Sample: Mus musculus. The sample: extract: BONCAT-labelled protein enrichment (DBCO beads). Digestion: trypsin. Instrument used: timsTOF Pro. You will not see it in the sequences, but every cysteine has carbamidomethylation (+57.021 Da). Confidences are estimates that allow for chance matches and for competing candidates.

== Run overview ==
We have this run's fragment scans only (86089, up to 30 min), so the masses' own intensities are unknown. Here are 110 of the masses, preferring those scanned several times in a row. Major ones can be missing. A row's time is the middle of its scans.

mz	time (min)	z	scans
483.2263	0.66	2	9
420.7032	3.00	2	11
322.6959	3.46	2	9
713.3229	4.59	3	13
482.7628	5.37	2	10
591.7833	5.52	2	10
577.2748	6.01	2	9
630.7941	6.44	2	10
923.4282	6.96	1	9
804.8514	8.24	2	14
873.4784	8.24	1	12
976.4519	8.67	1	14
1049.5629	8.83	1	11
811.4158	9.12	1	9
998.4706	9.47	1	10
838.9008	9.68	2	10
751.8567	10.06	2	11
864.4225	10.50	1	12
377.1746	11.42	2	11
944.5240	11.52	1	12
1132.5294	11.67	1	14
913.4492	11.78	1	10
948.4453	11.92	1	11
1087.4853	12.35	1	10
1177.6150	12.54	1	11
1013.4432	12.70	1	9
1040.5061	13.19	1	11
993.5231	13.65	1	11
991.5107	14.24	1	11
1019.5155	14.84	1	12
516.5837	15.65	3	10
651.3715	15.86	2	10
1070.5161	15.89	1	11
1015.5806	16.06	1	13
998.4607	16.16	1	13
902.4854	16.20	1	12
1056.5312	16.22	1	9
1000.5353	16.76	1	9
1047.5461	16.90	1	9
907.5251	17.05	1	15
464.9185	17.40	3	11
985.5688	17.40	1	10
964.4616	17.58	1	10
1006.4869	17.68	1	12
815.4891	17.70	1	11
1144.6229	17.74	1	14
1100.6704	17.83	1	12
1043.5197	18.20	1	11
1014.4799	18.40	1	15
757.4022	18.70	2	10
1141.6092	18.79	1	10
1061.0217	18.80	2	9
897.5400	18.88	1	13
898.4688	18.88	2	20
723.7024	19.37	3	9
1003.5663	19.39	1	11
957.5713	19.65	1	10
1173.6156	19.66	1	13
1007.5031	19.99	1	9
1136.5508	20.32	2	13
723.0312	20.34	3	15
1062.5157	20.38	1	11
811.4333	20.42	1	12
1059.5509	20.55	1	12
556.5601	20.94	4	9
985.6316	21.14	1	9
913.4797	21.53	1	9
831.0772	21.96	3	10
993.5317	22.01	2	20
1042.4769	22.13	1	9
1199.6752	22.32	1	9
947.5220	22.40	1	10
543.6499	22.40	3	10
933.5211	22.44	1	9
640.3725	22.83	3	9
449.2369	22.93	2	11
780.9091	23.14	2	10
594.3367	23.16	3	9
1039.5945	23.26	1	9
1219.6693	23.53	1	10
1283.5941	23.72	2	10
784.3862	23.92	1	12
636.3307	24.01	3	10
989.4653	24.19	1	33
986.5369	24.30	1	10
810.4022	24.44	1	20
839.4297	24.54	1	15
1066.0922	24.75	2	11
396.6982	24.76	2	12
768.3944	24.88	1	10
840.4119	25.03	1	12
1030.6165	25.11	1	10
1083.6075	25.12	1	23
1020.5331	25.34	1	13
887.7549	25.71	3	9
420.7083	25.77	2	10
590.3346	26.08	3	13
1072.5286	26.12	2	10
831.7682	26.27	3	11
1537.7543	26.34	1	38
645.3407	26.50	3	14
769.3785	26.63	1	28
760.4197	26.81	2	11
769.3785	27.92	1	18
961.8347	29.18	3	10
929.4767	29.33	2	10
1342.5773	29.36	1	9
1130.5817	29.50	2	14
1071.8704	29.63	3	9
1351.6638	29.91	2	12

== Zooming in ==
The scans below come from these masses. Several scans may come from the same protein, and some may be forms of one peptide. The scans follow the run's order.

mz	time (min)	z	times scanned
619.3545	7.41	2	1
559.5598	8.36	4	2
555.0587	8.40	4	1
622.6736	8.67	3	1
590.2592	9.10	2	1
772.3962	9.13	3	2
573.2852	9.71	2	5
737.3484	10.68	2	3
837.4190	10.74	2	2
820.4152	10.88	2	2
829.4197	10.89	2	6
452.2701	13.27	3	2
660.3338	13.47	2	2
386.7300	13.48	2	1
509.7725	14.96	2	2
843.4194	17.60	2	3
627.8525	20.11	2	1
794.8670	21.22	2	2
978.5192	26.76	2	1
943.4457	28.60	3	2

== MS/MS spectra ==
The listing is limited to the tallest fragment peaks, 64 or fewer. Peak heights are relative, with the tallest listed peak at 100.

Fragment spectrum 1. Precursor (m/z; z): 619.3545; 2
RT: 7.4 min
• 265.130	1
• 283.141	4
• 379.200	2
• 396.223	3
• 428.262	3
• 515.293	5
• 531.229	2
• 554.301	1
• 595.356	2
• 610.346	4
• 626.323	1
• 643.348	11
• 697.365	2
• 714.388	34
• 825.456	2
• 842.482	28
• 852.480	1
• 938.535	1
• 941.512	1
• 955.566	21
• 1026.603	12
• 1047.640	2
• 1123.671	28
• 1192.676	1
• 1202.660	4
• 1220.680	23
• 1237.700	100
Suggested sequence: NPALKAQSGPVR (firm)
Protein: Adenylyl cyclase-associated protein 1 (Cap1, P40124)
Peak assignments: 265.130 -> b3-H2O, 283.141 -> b3, 379.200 -> b4-NH3, 396.223 -> b4, 428.262 -> y4, 515.293 -> y5, 595.356 -> b6, 610.346 -> parent-H2O 2+, 626.323 -> y6-NH3, 643.348 -> y6, 697.365 -> y7-NH3, 714.388 -> y7, 825.456 -> y8-NH3, 842.482 -> y8, 938.535 -> y9-NH3, 955.566 -> y9, 1026.603 -> y10, 1237.700 -> parent

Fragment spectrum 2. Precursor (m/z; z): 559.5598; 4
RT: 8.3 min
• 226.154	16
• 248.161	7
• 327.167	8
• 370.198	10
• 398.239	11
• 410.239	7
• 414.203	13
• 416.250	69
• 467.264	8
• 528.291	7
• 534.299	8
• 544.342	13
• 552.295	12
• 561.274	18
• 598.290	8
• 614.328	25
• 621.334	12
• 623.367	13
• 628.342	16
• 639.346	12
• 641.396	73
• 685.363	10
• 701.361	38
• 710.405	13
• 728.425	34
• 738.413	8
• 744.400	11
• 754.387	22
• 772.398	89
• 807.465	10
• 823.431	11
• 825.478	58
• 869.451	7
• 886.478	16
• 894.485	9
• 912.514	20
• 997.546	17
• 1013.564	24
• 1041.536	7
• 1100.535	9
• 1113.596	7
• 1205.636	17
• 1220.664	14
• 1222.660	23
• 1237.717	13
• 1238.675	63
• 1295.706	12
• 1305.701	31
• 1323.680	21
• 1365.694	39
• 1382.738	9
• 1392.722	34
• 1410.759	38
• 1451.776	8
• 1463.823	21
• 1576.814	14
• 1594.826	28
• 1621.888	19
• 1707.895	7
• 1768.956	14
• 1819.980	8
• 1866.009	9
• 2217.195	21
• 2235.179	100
Suggested sequence: SGPKPFSAPKPQTSPSPKPATK (firm)
Protein: Adenylyl cyclase-associated protein 1 (Cap1, P40124)
Peak assignments: 226.154 -> int(PK), 248.161 -> y2, 327.167 -> int(PQT), 398.239 -> y4-H2O, 410.239 -> int(PSPK), 416.250 -> y4, 467.264 -> b5, 544.342 -> y5, 614.328 -> b6, 628.342 -> int(PKPFSA), 639.346 -> int(PKPQTS), 641.396 -> y6, 701.361 -> b7, 728.425 -> y7, 744.400 -> a8, 754.387 -> b15 2+, 772.398 -> b8, 807.465 -> y8-H2O, 825.478 -> y8, 869.451 -> b9, 912.514 -> y9, 997.546 -> b10, 1013.564 -> y10, 1205.636 -> b12-NH3, 1220.664 -> y12-H2O, 1222.660 -> b12, 1238.675 -> y12, 1305.701 -> b13-H2O, 1392.722 -> b14-H2O, 1463.823 -> y14, 1576.814 -> b16-H2O, 1594.826 -> b16, 1621.888 -> y16, 1768.956 -> y17, 1819.980 -> b18, 1866.009 -> y18

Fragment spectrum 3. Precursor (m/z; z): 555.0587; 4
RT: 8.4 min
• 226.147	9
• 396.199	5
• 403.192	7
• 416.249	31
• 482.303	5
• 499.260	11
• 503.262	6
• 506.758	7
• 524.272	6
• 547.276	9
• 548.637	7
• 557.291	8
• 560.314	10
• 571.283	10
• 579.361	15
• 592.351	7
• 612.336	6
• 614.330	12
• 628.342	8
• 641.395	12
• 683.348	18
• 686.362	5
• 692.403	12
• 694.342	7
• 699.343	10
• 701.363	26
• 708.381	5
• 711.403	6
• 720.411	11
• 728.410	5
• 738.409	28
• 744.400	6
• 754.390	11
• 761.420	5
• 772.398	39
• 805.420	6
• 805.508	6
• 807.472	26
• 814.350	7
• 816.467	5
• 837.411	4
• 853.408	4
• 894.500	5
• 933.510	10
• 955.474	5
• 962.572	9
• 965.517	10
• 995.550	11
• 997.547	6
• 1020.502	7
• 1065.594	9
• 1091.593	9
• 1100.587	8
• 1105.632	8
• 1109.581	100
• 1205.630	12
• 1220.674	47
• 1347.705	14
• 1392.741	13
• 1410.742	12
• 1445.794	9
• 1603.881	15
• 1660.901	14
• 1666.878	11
Compared with scan 2, the neutral mass is about 18.00 Da lighter. The peaks in common include scan 2's b6, b7, b8, b10, b15 2+, y4 and y6. Shifted by that mass: that scan's y8 to 807.472, y9 to 894.500, y10 to 995.550, y12 to 1220.674, y14 to 1445.794.
Suggested sequence: SGPKPFSAPKPQTSPS(-h2o)PKPATK (tentative); else SGPKPFSAPKPQTS(-h2o)PSPKPATK (speculative); else SGPKPFSAPKPQT(-h2o)SPSPKPATK (speculative)
Protein: Adenylyl cyclase-associated protein 1 (Cap1, P40124)
Peak assignments under the best match: 416.249 -> y4, 503.262 -> b15 3+, 614.330 -> b6, 628.342 -> int(PKPFSA), 641.395 -> y6, 683.348 -> b7-H2O, 692.403 -> y7-H2O, 701.363 -> b7, 744.400 -> a8, 754.390 -> b15 2+, 772.398 -> b8, 807.472 -> y8, 894.500 -> y9, 995.550 -> y10, 997.547 -> b10, 1065.594 -> y21 2+, 1205.630 -> b12-NH3, 1220.674 -> y12, 1392.741 -> b14-H2O, 1410.742 -> b14, 1445.794 -> y14, 1603.881 -> y16

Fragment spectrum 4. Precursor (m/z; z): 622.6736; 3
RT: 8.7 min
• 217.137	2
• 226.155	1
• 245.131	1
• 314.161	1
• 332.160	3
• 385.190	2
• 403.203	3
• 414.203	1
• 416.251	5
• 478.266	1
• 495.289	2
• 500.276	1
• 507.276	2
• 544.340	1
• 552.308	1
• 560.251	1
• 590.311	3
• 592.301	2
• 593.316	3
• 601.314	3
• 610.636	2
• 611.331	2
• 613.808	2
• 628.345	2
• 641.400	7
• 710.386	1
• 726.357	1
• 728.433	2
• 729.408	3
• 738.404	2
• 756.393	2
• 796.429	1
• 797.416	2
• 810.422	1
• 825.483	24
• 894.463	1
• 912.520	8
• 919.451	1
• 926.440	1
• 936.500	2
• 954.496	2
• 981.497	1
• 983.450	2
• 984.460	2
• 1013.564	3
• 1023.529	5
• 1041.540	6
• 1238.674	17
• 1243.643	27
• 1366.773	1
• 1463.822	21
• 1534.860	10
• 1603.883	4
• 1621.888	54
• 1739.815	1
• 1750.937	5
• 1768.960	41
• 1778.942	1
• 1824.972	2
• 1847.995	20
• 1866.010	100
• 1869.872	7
Relative to scan 2, the neutral mass is about 369.21 Da lighter. Shared peaks include that scan's y7, y8, y9, y10, y12, y14, y16 and y17. Shifted by that mass: scan 2's b10 to 628.345 (b6 here).
Suggested sequence: PFSAPKPQTSPSPKPATK (firm)
Protein: Adenylyl cyclase-associated protein 1 (Cap1, P40124)
Peak assignments: 217.137 -> a2, 226.155 -> int(PK), 245.131 -> b2, 332.160 -> b3, 385.190 -> b4-H2O, 403.203 -> b4, 416.251 -> y4, 495.289 -> int(PKPAT), 544.340 -> y5, 628.345 -> b6, 641.400 -> y6, 728.433 -> y7, 825.483 -> y8, 912.520 -> y9, 936.500 -> b9-H2O, 954.496 -> b9, 1013.564 -> y10, 1023.529 -> b10-H2O, 1041.540 -> b10, 1238.674 -> y12, 1366.773 -> y13, 1463.822 -> y14, 1534.860 -> y15, 1603.883 -> y16-H2O, 1621.888 -> y16, 1750.937 -> y17-H2O, 1768.960 -> y17, 1866.010 -> parent

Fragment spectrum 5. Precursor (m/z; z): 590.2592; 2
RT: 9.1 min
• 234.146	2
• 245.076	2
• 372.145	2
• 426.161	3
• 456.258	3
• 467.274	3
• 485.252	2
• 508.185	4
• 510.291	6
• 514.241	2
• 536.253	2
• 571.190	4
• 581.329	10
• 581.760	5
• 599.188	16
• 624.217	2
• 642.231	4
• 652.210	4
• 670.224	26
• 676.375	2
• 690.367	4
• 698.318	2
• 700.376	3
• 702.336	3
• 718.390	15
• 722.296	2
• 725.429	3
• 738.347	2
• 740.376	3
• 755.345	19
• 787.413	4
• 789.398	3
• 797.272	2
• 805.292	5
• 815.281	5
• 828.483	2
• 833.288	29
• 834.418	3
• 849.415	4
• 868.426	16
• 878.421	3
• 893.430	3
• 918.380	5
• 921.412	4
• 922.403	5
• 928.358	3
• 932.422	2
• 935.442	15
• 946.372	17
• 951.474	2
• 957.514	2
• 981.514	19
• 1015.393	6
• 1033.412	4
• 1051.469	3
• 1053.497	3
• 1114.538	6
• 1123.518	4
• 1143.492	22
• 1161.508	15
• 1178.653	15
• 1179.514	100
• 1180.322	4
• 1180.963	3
Suggested sequence: (fo)-TDGCHAYLSK (good)
Protein: Adenylyl cyclase-associated protein 1 (Cap1, P40124)
Peak assignments: 234.146 -> y2, 245.076 -> b2, 485.252 -> int(HAYL), 510.291 -> y4, 571.190 -> a5, 581.329 -> y5, 599.188 -> b5, 642.231 -> a6, 652.210 -> b6-H2O, 670.224 -> b6, 700.376 -> y6-H2O, 718.390 -> y6, 805.292 -> a7, 815.281 -> b7-H2O, 833.288 -> b7, 878.421 -> y7, 918.380 -> a8, 928.358 -> b8-H2O, 935.442 -> y8, 946.372 -> b8, 1015.393 -> b9-H2O, 1033.412 -> b9, 1179.514 -> parent

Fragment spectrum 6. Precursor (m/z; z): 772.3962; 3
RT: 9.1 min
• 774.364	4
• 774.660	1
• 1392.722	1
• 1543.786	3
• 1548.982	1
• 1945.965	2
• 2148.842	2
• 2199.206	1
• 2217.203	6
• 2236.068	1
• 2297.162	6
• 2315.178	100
Suggested sequence: SGPKPFSAPKPQTSPS(ph)PKPATK (speculative); else SGPKPFSAPKPQTS(ph)PSPKPATK (speculative)
Protein: Adenylyl cyclase-associated protein 1 (Cap1, P40124), if the peptide is right
Peak assignments under the best match: 1392.722 -> b14-H2O, 1543.786 -> y14, 1945.965 -> y18, 2315.178 -> parent

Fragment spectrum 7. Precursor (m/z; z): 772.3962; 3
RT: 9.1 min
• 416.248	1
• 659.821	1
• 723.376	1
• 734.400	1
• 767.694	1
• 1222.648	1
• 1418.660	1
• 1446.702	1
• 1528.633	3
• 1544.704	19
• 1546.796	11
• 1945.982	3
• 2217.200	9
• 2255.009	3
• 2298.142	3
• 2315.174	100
Suggested sequence: SGPKPFSAPKPQTSPS(ph)PKPATK (speculative); else SGPKPFSAPKPQTS(ph)PSPKPATK (speculative)
Protein: Adenylyl cyclase-associated protein 1 (Cap1, P40124), if the peptide is right
Peak assignments under the best match: 416.248 -> y4, 659.821 -> y12 2+, 1222.648 -> b12, 1945.982 -> y18, 2315.174 -> parent

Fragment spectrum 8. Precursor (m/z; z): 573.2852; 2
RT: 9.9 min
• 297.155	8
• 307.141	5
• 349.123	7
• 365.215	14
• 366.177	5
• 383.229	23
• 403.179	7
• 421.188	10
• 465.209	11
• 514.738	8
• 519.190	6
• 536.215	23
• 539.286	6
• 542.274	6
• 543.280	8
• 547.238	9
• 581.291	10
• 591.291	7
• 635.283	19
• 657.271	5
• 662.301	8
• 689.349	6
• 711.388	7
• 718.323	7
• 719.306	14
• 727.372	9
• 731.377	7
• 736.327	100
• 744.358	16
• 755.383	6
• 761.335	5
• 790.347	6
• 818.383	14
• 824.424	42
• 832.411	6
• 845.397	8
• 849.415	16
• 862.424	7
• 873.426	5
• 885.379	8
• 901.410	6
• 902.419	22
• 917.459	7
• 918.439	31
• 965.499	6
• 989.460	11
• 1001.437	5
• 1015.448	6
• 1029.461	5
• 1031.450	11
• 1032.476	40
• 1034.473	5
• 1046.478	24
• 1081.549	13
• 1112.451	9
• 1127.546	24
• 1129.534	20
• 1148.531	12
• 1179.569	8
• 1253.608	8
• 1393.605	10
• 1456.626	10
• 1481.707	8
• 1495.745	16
Suggested sequence: INS(-h2o)ITVDNCK (good)
Protein: Adenylyl cyclase-associated protein 1 (Cap1, P40124)
Peak assignments: 297.155 -> b3, 307.141 -> y2, 383.229 -> int(S(-h2o)ITV), 403.179 -> y3-H2O, 421.188 -> y3, 519.190 -> y4-NH3, 536.215 -> y4, 635.283 -> y5, 718.323 -> y6-H2O, 719.306 -> y6-NH3, 736.327 -> y6, 849.415 -> y7, 901.410 -> y8-NH3, 918.439 -> y8, 1015.448 -> y9-NH3, 1032.476 -> y9

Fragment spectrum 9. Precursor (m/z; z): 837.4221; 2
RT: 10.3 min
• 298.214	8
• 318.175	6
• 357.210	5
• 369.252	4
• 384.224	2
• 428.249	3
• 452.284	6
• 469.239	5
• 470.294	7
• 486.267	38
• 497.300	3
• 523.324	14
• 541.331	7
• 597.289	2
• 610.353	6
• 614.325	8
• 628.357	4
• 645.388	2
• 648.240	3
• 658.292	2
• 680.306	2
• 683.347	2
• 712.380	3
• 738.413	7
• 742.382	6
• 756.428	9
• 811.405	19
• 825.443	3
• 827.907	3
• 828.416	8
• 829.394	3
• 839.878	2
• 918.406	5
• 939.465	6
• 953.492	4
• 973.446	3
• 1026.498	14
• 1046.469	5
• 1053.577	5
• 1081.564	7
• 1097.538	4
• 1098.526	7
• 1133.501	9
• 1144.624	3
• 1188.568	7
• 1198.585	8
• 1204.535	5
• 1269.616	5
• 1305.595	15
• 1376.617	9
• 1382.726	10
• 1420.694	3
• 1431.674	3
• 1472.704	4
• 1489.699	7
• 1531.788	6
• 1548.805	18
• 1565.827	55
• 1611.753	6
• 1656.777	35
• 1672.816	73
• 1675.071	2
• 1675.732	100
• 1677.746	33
Suggested sequence: unidentified

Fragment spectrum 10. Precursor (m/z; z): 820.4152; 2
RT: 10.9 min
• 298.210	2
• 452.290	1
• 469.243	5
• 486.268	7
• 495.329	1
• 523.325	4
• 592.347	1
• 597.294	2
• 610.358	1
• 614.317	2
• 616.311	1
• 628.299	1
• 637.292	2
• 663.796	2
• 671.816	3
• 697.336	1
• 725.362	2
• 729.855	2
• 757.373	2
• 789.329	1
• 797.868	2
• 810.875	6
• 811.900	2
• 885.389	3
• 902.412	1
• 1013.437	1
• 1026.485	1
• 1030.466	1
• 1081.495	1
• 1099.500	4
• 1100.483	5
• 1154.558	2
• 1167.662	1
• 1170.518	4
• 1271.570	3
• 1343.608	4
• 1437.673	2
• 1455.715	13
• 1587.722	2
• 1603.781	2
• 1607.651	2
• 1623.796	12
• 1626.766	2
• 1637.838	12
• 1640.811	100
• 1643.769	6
Suggested sequence: ALLATAS(-h2o)QCQQPAGNK (good)
Protein: Adenylyl cyclase-associated protein 1 (Cap1, P40124)
Peak assignments: 298.210 -> b3, 452.290 -> b5-H2O, 469.243 -> y5-NH3, 486.268 -> y5, 523.325 -> b6-H2O, 592.347 -> b7-H2O, 597.294 -> y6-NH3, 610.358 -> b7, 614.317 -> y6, 671.816 -> y13 2+, 725.362 -> y7-NH3, 811.900 -> parent-NH3 2+, 885.389 -> y8-NH3, 902.412 -> y8, 1013.437 -> y9-NH3, 1026.485 -> b10, 1030.466 -> y9, 1081.495 -> y10-H2O, 1099.500 -> y10, 1154.558 -> b11, 1170.518 -> y11, 1271.570 -> y12, 1437.673 -> y14-H2O, 1455.715 -> y14

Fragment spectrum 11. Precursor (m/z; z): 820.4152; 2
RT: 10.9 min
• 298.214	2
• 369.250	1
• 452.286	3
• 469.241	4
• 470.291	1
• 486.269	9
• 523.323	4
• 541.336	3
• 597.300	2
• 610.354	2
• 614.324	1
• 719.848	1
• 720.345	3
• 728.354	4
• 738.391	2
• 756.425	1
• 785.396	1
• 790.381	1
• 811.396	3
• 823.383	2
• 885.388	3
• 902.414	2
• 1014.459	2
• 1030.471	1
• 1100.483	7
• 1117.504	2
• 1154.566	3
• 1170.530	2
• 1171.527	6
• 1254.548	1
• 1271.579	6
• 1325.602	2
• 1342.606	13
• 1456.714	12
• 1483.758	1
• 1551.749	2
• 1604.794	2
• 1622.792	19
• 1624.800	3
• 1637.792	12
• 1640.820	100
Suggested sequence: ALLATAS(-h2o)QCQQPAGNK (tentative); else ALLAT(-h2o)ASQCQQPAGNK (speculative)
Protein: Adenylyl cyclase-associated protein 1 (Cap1, P40124), if the peptide is right
Peak assignments under the best match: 298.214 -> b3, 369.250 -> b4, 452.286 -> b5-H2O, 469.241 -> y5-NH3, 470.291 -> b5, 486.269 -> y5, 523.323 -> b6-H2O, 541.336 -> b6, 597.300 -> y6-NH3, 610.354 -> b7, 614.324 -> y6, 719.848 -> y14-NH3 2+, 728.354 -> y14 2+, 885.388 -> y8-NH3, 902.414 -> y8, 1030.471 -> y9, 1154.566 -> b11, 1170.530 -> y11, 1254.548 -> y12-NH3, 1271.579 -> y12, 1325.602 -> y13-NH3, 1342.606 -> y13, 1551.749 -> y15-NH3

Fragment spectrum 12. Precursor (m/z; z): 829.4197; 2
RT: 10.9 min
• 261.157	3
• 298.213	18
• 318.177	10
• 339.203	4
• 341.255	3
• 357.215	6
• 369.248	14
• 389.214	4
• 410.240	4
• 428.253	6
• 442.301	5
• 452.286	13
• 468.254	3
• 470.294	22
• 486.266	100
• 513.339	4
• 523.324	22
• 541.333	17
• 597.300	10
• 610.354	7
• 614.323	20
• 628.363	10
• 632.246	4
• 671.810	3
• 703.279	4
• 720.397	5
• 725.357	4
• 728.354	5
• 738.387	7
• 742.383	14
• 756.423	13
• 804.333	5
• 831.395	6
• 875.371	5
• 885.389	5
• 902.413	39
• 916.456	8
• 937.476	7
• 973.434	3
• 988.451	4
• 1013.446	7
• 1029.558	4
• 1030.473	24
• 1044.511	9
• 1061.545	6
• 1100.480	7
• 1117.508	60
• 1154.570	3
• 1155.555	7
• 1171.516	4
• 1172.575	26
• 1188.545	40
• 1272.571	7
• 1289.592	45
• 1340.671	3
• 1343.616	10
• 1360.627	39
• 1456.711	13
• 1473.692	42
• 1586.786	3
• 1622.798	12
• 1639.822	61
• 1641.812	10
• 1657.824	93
Compared with scan 10, the neutral mass is about 18.01 Da heavier. The peaks in common include that scan's b3, y5, y6, y8 and y9. Shifted by that mass: that scan's b7 to 628.363, b10 to 1044.511, b11 to 1172.575, y10 to 1117.508, y11 to 1188.545.
Suggested sequence: ALLATASQCQQPAGNK (firm)
Protein: Adenylyl cyclase-associated protein 1 (Cap1, P40124)
Peak assignments: 261.157 -> y2, 298.213 -> b3, 318.177 -> y3, 341.255 -> a4, 357.215 -> int(LATA), 369.248 -> b4, 389.214 -> y4, 442.301 -> a5, 452.286 -> b5-H2O, 470.294 -> b5, 486.266 -> y5, 513.339 -> a6, 523.324 -> b6-H2O, 541.333 -> b6, 597.300 -> y6-NH3, 610.354 -> b7-H2O, 614.323 -> y6, 628.363 -> b7, 671.810 -> y13-H2O 2+, 725.357 -> y7-NH3, 728.354 -> y14-H2O 2+, 742.383 -> y7, 756.423 -> b8, 885.389 -> y8-NH3, 902.413 -> y8, 916.456 -> b9, 1013.446 -> y9-NH3, 1030.473 -> y9, 1044.511 -> b10, 1100.480 -> y10-NH3, 1117.508 -> y10, 1154.570 -> b11-H2O, 1155.555 -> b11-NH3, 1171.516 -> y11-NH3, 1172.575 -> b11, 1188.545 -> y11, 1272.571 -> y12-NH3, 1289.592 -> y12, 1340.671 -> b13, 1343.616 -> y13-NH3, 1360.627 -> y13, 1473.692 -> y14, 1586.786 -> y15, 1657.824 -> parent

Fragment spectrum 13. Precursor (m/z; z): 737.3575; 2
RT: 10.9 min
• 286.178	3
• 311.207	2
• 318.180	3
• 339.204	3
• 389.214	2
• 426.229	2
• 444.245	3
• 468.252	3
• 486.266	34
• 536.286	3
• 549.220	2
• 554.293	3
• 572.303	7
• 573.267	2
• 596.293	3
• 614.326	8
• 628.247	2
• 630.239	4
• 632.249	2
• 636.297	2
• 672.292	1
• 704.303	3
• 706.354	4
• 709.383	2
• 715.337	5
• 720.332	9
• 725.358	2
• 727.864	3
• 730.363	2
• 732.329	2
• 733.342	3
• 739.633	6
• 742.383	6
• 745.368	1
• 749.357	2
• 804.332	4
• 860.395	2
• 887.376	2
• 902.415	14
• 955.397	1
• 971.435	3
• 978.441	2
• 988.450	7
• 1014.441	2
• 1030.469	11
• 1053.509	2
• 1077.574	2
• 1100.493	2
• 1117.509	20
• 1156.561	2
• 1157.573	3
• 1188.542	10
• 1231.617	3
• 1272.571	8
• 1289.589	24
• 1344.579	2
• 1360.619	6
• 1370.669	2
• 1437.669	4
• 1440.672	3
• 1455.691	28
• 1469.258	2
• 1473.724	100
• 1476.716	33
Relative to scan 12, this peptide measures about 184.12 Da lighter. The peaks in common include scan 12's y6, y7, y8, y9, y10, y11, y12 and y13. Moved by the same mass: scan 12's b5 to 286.178 (b3 here), b7 to 444.245 (b5 here), b8 to 572.303 (b6 here), b9 to 732.329 (b7 here), b10 to 860.395 (b8 here).
Suggested sequence: LATASQCQQPAGNK (firm)
Protein: Adenylyl cyclase-associated protein 1 (Cap1, P40124)
Peak assignments: 286.178 -> b3, 318.180 -> y3, 339.204 -> b4-H2O, 389.214 -> y4, 444.245 -> b5, 486.266 -> y5, 554.293 -> b6-H2O, 572.303 -> b6, 614.326 -> y6, 636.297 -> y12-H2O 2+, 725.358 -> y7-NH3, 732.329 -> b7, 742.383 -> y7, 860.395 -> b8, 902.415 -> y8, 988.450 -> b9, 1030.469 -> y9, 1117.509 -> y10, 1188.542 -> y11, 1272.571 -> y12-NH3, 1289.589 -> y12, 1360.619 -> y13

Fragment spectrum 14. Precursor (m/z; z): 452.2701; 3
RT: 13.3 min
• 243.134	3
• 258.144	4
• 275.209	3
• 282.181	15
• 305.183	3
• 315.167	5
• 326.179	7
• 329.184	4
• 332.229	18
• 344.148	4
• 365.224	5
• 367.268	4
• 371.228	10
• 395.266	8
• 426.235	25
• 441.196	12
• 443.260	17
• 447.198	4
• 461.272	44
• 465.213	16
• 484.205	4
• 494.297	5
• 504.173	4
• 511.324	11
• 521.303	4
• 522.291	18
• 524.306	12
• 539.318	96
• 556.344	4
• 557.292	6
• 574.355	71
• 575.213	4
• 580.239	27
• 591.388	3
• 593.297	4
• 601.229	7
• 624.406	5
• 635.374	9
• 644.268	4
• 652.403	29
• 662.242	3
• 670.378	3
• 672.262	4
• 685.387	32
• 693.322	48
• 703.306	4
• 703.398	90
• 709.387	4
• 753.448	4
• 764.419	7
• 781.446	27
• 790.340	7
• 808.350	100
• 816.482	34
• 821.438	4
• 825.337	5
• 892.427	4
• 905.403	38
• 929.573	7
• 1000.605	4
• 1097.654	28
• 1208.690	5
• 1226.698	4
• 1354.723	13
Suggested sequence: KEPALLELEGKK (firm)
Protein: Adenylyl cyclase-associated protein 1 (Cap1, P40124)
Peak assignments: 243.134 -> int(LE), 258.144 -> b2, 275.209 -> y2, 282.181 -> int(PAL), 315.167 -> int(EGK), 332.229 -> y3, 395.266 -> int(PALL), 426.235 -> b4, 443.260 -> y4-H2O, 461.272 -> y4, 511.324 -> a5, 521.303 -> b5-H2O, 522.291 -> b5-NH3, 524.306 -> int(PALLE), 539.318 -> b5, 556.344 -> y5-H2O, 574.355 -> y5, 624.406 -> a6, 635.374 -> b6-NH3, 652.403 -> b6, 685.387 -> y6-H2O, 703.398 -> y6, 753.448 -> a7, 764.419 -> b7-NH3, 781.446 -> b7, 816.482 -> y7, 929.573 -> y8, 1000.605 -> y9, 1097.654 -> y10, 1208.690 -> b11, 1226.698 -> y11

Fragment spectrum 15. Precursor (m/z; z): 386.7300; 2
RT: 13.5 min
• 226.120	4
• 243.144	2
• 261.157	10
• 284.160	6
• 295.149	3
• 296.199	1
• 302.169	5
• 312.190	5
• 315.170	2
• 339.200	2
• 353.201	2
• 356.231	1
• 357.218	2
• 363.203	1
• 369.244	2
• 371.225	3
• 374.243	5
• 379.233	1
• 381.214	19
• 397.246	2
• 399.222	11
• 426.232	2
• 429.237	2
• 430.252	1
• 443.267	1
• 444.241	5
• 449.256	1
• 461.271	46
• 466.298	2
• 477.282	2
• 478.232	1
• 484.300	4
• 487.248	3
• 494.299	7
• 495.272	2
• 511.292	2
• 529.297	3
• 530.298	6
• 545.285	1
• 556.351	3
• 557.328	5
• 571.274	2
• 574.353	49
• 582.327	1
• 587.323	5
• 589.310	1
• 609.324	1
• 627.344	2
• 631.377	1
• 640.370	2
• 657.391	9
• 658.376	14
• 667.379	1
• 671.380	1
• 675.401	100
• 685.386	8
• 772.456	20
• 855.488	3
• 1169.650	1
Suggested sequence: PTISINK (firm)
Protein: Adenylyl cyclase-associated protein 1 (Cap1, P40124) (or a close relative)
Peak assignments: 243.144 -> y2-H2O, 261.157 -> y2, 284.160 -> int(TIS-H2O), 302.169 -> int(TIS), 312.190 -> b3, 356.231 -> y3-H2O, 371.225 -> a4, 374.243 -> y3, 381.214 -> b4-H2O, 399.222 -> b4, 444.241 -> y4-NH3, 461.271 -> y4, 494.299 -> b5-H2O, 556.351 -> y5-H2O, 557.328 -> y5-NH3, 574.353 -> y5, 609.324 -> b6-NH3, 657.391 -> y6-H2O, 658.376 -> y6-NH3, 675.401 -> y6, 772.456 -> parent

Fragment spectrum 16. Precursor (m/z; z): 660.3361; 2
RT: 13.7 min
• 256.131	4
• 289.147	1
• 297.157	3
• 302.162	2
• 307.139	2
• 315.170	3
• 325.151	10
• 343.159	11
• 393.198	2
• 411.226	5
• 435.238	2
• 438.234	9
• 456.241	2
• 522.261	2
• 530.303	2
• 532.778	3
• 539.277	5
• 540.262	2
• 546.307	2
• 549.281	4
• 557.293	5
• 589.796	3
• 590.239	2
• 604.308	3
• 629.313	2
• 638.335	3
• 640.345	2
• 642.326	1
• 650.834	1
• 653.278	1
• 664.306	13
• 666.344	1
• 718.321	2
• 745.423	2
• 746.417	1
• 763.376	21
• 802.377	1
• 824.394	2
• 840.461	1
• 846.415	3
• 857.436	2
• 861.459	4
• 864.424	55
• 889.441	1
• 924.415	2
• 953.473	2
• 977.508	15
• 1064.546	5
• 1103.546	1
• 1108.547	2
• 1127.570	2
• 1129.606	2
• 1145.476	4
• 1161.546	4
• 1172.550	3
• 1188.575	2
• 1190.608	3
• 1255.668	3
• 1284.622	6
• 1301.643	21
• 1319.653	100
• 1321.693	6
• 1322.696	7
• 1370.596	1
Suggested sequence: (fo)-INSITVDNCKK (good)
Protein: Adenylyl cyclase-associated protein 1 (Cap1, P40124)
Peak assignments: 256.131 -> b2, 315.170 -> a3, 325.151 -> b3-H2O, 343.159 -> b3, 435.238 -> y3, 438.234 -> b4-H2O, 456.241 -> b4, 532.778 -> y9 2+, 539.277 -> b5-H2O, 540.262 -> b5-NH3, 549.281 -> y4, 557.293 -> b5, 589.796 -> y10 2+, 664.306 -> y5, 763.376 -> y6, 846.415 -> y7-H2O, 864.424 -> y7, 977.508 -> y8, 1064.546 -> y9, 1161.546 -> y10-NH3, 1319.653 -> parent

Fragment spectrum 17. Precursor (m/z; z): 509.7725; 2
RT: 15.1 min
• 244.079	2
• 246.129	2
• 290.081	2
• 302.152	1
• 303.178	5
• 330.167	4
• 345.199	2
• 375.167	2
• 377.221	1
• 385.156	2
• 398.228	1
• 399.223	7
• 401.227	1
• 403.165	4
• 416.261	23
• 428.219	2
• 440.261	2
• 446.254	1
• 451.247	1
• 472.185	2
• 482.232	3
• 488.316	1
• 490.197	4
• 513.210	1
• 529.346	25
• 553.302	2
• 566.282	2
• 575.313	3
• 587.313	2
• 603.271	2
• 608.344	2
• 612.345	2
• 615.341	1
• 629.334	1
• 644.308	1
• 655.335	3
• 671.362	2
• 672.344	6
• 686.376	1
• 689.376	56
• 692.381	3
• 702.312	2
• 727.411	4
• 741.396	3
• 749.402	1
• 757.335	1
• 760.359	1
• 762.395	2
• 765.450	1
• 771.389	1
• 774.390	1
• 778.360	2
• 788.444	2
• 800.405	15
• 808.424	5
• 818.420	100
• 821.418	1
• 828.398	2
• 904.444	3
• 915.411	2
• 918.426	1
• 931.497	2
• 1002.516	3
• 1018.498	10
Suggested sequence: SLECIIQR (firm)
Protein: Inositol polyphosphate-4-phosphatase type I A (Inpp4a, Q9EPW0)
Peak assignments: 290.081 -> int(EC), 303.178 -> y2, 330.167 -> b3, 385.156 -> int(LEC-H2O), 403.165 -> int(LEC), 416.261 -> y3, 472.185 -> b4-H2O, 490.197 -> b4, 529.346 -> y4, 672.344 -> y5-NH3, 689.376 -> y5, 800.405 -> y6-H2O, 818.420 -> y6, 931.497 -> y7

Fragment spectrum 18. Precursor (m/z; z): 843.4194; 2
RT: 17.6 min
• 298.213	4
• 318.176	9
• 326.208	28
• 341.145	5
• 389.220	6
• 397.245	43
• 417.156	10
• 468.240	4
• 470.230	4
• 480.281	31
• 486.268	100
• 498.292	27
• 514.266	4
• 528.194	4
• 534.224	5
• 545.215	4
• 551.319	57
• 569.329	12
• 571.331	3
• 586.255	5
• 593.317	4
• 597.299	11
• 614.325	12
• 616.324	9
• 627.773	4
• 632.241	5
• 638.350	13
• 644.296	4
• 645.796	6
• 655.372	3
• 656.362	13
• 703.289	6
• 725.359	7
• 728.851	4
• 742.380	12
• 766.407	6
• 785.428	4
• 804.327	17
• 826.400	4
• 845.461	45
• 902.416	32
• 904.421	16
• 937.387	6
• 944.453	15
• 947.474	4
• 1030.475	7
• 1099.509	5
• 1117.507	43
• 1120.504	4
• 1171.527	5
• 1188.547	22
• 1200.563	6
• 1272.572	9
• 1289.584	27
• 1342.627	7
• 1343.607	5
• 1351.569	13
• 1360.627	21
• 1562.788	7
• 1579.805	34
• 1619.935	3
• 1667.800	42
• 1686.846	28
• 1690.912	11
Against scan 12, the neutral mass is about 28.00 Da heavier. Shared peaks include scan 12's y6, y7, y8, y9, y10, y11, y12 and y13. Moved by the same mass: that scan's b3 to 326.208, b4 to 397.245, b5 to 498.292, b6 to 569.329, b7 to 656.362.
Suggested sequence: (fo)-ALLATASQCQQPAGNK (good)
Protein: Adenylyl cyclase-associated protein 1 (Cap1, P40124)
Peak assignments: 298.213 -> a3, 318.176 -> y3, 326.208 -> b3, 397.245 -> b4, 417.156 -> int(QCQ), 480.281 -> b5-H2O, 486.268 -> y5, 498.292 -> b5, 545.215 -> int(QCQQ), 551.319 -> b6-H2O, 569.329 -> b6, 597.299 -> y6-NH3, 614.325 -> y6, 638.350 -> b7-H2O, 656.362 -> b7, 725.359 -> y7-NH3, 728.851 -> y14-NH3 2+, 742.380 -> y7, 766.407 -> b8-H2O, 902.416 -> y8, 944.453 -> b9, 1030.475 -> y9, 1117.507 -> y10, 1171.527 -> y11-NH3, 1188.547 -> y11, 1200.563 -> b11, 1272.572 -> y12-NH3, 1289.584 -> y12, 1342.627 -> y13-H2O, 1343.607 -> y13-NH3, 1360.627 -> y13

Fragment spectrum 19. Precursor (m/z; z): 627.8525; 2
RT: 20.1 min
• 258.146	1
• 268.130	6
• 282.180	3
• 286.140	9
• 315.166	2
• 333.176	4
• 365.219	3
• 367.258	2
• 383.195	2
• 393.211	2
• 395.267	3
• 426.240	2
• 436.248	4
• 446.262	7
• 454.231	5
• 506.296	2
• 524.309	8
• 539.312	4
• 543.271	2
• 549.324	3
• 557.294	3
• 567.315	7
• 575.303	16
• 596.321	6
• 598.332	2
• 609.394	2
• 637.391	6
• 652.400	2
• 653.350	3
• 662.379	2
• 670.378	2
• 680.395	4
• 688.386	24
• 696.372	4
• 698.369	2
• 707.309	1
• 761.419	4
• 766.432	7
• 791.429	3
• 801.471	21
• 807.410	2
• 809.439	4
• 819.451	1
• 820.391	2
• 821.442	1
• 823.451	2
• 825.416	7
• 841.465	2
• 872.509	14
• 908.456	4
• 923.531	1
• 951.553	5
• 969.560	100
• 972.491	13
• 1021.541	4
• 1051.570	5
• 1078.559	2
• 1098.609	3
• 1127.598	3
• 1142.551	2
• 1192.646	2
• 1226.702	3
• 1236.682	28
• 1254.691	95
Suggested sequence: (fo)-KEPALLELEGK (fair); else K(fo)EPALLELEGK (speculative)
Protein: Adenylyl cyclase-associated protein 1 (Cap1, P40124)
Peak assignments under the best match: 258.146 -> a2, 268.130 -> b2-H2O, 282.180 -> int(PAL), 286.140 -> b2, 315.166 -> y3-H2O, 333.176 -> y3, 383.195 -> b3, 395.267 -> int(PALL), 446.262 -> y4, 454.231 -> b4, 524.309 -> int(PALLE), 557.294 -> y5-H2O, 567.315 -> b5, 575.303 -> y5, 637.391 -> int(PALLEL), 652.400 -> a6, 662.379 -> b6-H2O, 670.378 -> y6-H2O, 680.395 -> b6, 688.386 -> y6, 791.429 -> b7-H2O, 801.471 -> y7, 809.439 -> b7, 872.509 -> y8, 951.553 -> y9-H2O, 969.560 -> y9, 1051.570 -> b9, 1098.609 -> y10, 1254.691 -> parent

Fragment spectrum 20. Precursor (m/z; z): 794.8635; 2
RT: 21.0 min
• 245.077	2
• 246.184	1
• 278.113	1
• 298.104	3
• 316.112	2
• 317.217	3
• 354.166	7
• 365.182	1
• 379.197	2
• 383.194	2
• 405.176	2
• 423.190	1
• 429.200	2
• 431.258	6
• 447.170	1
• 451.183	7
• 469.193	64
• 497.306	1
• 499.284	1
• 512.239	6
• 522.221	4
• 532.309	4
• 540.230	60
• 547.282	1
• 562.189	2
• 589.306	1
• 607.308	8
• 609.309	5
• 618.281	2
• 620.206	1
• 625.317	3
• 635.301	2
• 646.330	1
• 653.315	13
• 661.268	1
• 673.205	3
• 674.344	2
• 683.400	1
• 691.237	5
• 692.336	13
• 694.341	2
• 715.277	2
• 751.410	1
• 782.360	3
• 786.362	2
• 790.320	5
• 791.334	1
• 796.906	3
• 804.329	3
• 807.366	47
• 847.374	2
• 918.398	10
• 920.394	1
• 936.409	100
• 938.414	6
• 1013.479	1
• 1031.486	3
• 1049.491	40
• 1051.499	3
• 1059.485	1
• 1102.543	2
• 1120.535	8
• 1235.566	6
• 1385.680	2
Suggested sequence: (pyro)-QLEDAIEDCTNAVK (firm)
Protein: DnaJ homolog subfamily C member 7 (Dnajc7, Q9QYI3)
Peak assignments: 245.077 -> int(ED), 246.184 -> y2, 298.104 -> int(EDA-H2O), 316.112 -> int(EDA), 317.217 -> y3, 354.166 -> b3, 429.200 -> int(LEDA), 431.258 -> y4, 451.183 -> b4-H2O, 469.193 -> b4, 512.239 -> a5, 522.221 -> b5-H2O, 532.309 -> y5, 540.230 -> b5, 618.281 -> y11 2+, 625.317 -> a6, 635.301 -> b6-H2O, 653.315 -> b6, 692.336 -> y6, 782.360 -> b7, 807.366 -> y7, 918.398 -> y8-H2O, 936.409 -> y8, 1031.486 -> y9-H2O, 1049.491 -> y9, 1120.535 -> y10, 1235.566 -> y11

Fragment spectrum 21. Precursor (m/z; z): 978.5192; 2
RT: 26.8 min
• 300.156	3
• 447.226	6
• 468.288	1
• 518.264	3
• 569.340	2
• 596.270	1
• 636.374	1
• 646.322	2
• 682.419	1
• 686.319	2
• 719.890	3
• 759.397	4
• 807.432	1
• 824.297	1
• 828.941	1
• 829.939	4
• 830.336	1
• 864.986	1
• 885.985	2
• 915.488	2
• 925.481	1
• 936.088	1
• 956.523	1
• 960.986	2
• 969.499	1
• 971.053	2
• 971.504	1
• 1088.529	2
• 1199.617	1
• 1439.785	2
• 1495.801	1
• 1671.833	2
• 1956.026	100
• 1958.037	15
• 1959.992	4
Suggested sequence: (fo)-SALFAQINQGESITHALK (speculative)
Protein: Adenylyl cyclase-associated protein 1 (Cap1, P40124), if the peptide is right
Peak assignments: 300.156 -> b3, 447.226 -> b4, 468.288 -> y4, 518.264 -> b5, 569.340 -> y5, 646.322 -> b6, 682.419 -> y6, 719.890 -> y13 2+, 759.397 -> b7, 828.941 -> y15 2+, 969.499 -> parent-H2O 2+, 1956.026 -> parent

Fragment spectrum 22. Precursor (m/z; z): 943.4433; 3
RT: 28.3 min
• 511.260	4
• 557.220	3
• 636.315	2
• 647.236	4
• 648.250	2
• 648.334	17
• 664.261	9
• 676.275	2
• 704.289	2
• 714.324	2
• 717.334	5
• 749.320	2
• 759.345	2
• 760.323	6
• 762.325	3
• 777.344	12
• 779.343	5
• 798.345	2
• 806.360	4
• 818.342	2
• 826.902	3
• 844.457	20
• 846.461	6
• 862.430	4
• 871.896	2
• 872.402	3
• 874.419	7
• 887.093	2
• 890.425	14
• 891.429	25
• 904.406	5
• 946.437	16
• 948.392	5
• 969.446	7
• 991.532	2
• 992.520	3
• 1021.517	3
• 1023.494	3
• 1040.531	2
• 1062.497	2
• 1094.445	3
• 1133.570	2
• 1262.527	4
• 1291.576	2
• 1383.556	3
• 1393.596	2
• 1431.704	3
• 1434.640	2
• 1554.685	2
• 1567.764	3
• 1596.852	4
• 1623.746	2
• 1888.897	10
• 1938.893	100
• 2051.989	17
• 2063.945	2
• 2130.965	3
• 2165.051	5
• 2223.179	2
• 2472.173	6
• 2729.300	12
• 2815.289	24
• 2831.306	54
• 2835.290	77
Suggested sequence: SSEM(ox)NVLIPTEGGDFNEFPVPEQFK with an M+1 precursor (tentative); else SSEM(ox)NVLIPTEGGDFN(deam)EFPVPEQFK (tentative)
Protein: Adenylyl cyclase-associated protein 1 (Cap1, P40124)
Peak assignments under the best match: 647.236 -> b6-NH3, 648.334 -> y5, 664.261 -> b6, 760.323 -> b7-NH3, 777.344 -> b7, 844.457 -> y7, 862.430 -> a8, 890.425 -> b8, 891.429 -> b8 iso1, 969.446 -> y17 2+, 991.532 -> y8

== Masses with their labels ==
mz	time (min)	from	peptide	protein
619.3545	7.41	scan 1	NPALKAQSGPVR	Cap1
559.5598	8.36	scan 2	SGPKPFSAPKPQTSPSPKPATK	Cap1
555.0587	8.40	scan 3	SGPKPFSAPKPQTSPS(-h2o)PKPATK (site uncertain)	Cap1
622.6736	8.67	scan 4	PFSAPKPQTSPSPKPATK	Cap1
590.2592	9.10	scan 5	(fo)-TDGCHAYLSK	Cap1
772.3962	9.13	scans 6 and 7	SGPKPFSAPKPQTSPS(ph)PKPATK (only a guess)	Cap1, if the peptide is right
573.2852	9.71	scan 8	INS(-h2o)ITVDNCK	Cap1
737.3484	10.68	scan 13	LATASQCQQPAGNK	Cap1
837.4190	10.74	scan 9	unassigned	-
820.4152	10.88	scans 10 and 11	ALLATAS(-h2o)QCQQPAGNK	Cap1
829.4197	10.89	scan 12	ALLATASQCQQPAGNK	Cap1
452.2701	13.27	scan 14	KEPALLELEGKK	Cap1
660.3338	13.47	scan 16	(fo)-INSITVDNCKK	Cap1
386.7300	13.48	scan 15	PTISINK	Cap1 (or a close relative)
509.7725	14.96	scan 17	SLECIIQR	Inpp4a
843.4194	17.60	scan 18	(fo)-ALLATASQCQQPAGNK	Cap1
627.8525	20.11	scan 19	(fo)-KEPALLELEGK (site uncertain)	Cap1
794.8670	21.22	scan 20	(pyro)-QLEDAIEDCTNAVK	Dnajc7
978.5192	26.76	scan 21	(fo)-SALFAQINQGESITHALK (only a guess)	Cap1, if the peptide is right
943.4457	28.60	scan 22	SSEM(ox)NVLIPTEGGDFNEFPVPEQFK with an M+1 precursor (uncertain)	Cap1

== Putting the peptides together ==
- Scans 1, 2, 3, 4, 5, 8, 10, 12, 13, 14, 15, 16, 18, 19 and 22: 12 peptides of Adenylyl cyclase-associated protein 1 (Cap1, P40124). These scans cover residues 84-99, 282-327, 366-376, 405-421 and 433-457 of its 474 residues. 1 of the peptides could also come from a close relative. Scans 6, 7, 11 and 21 may belong here too.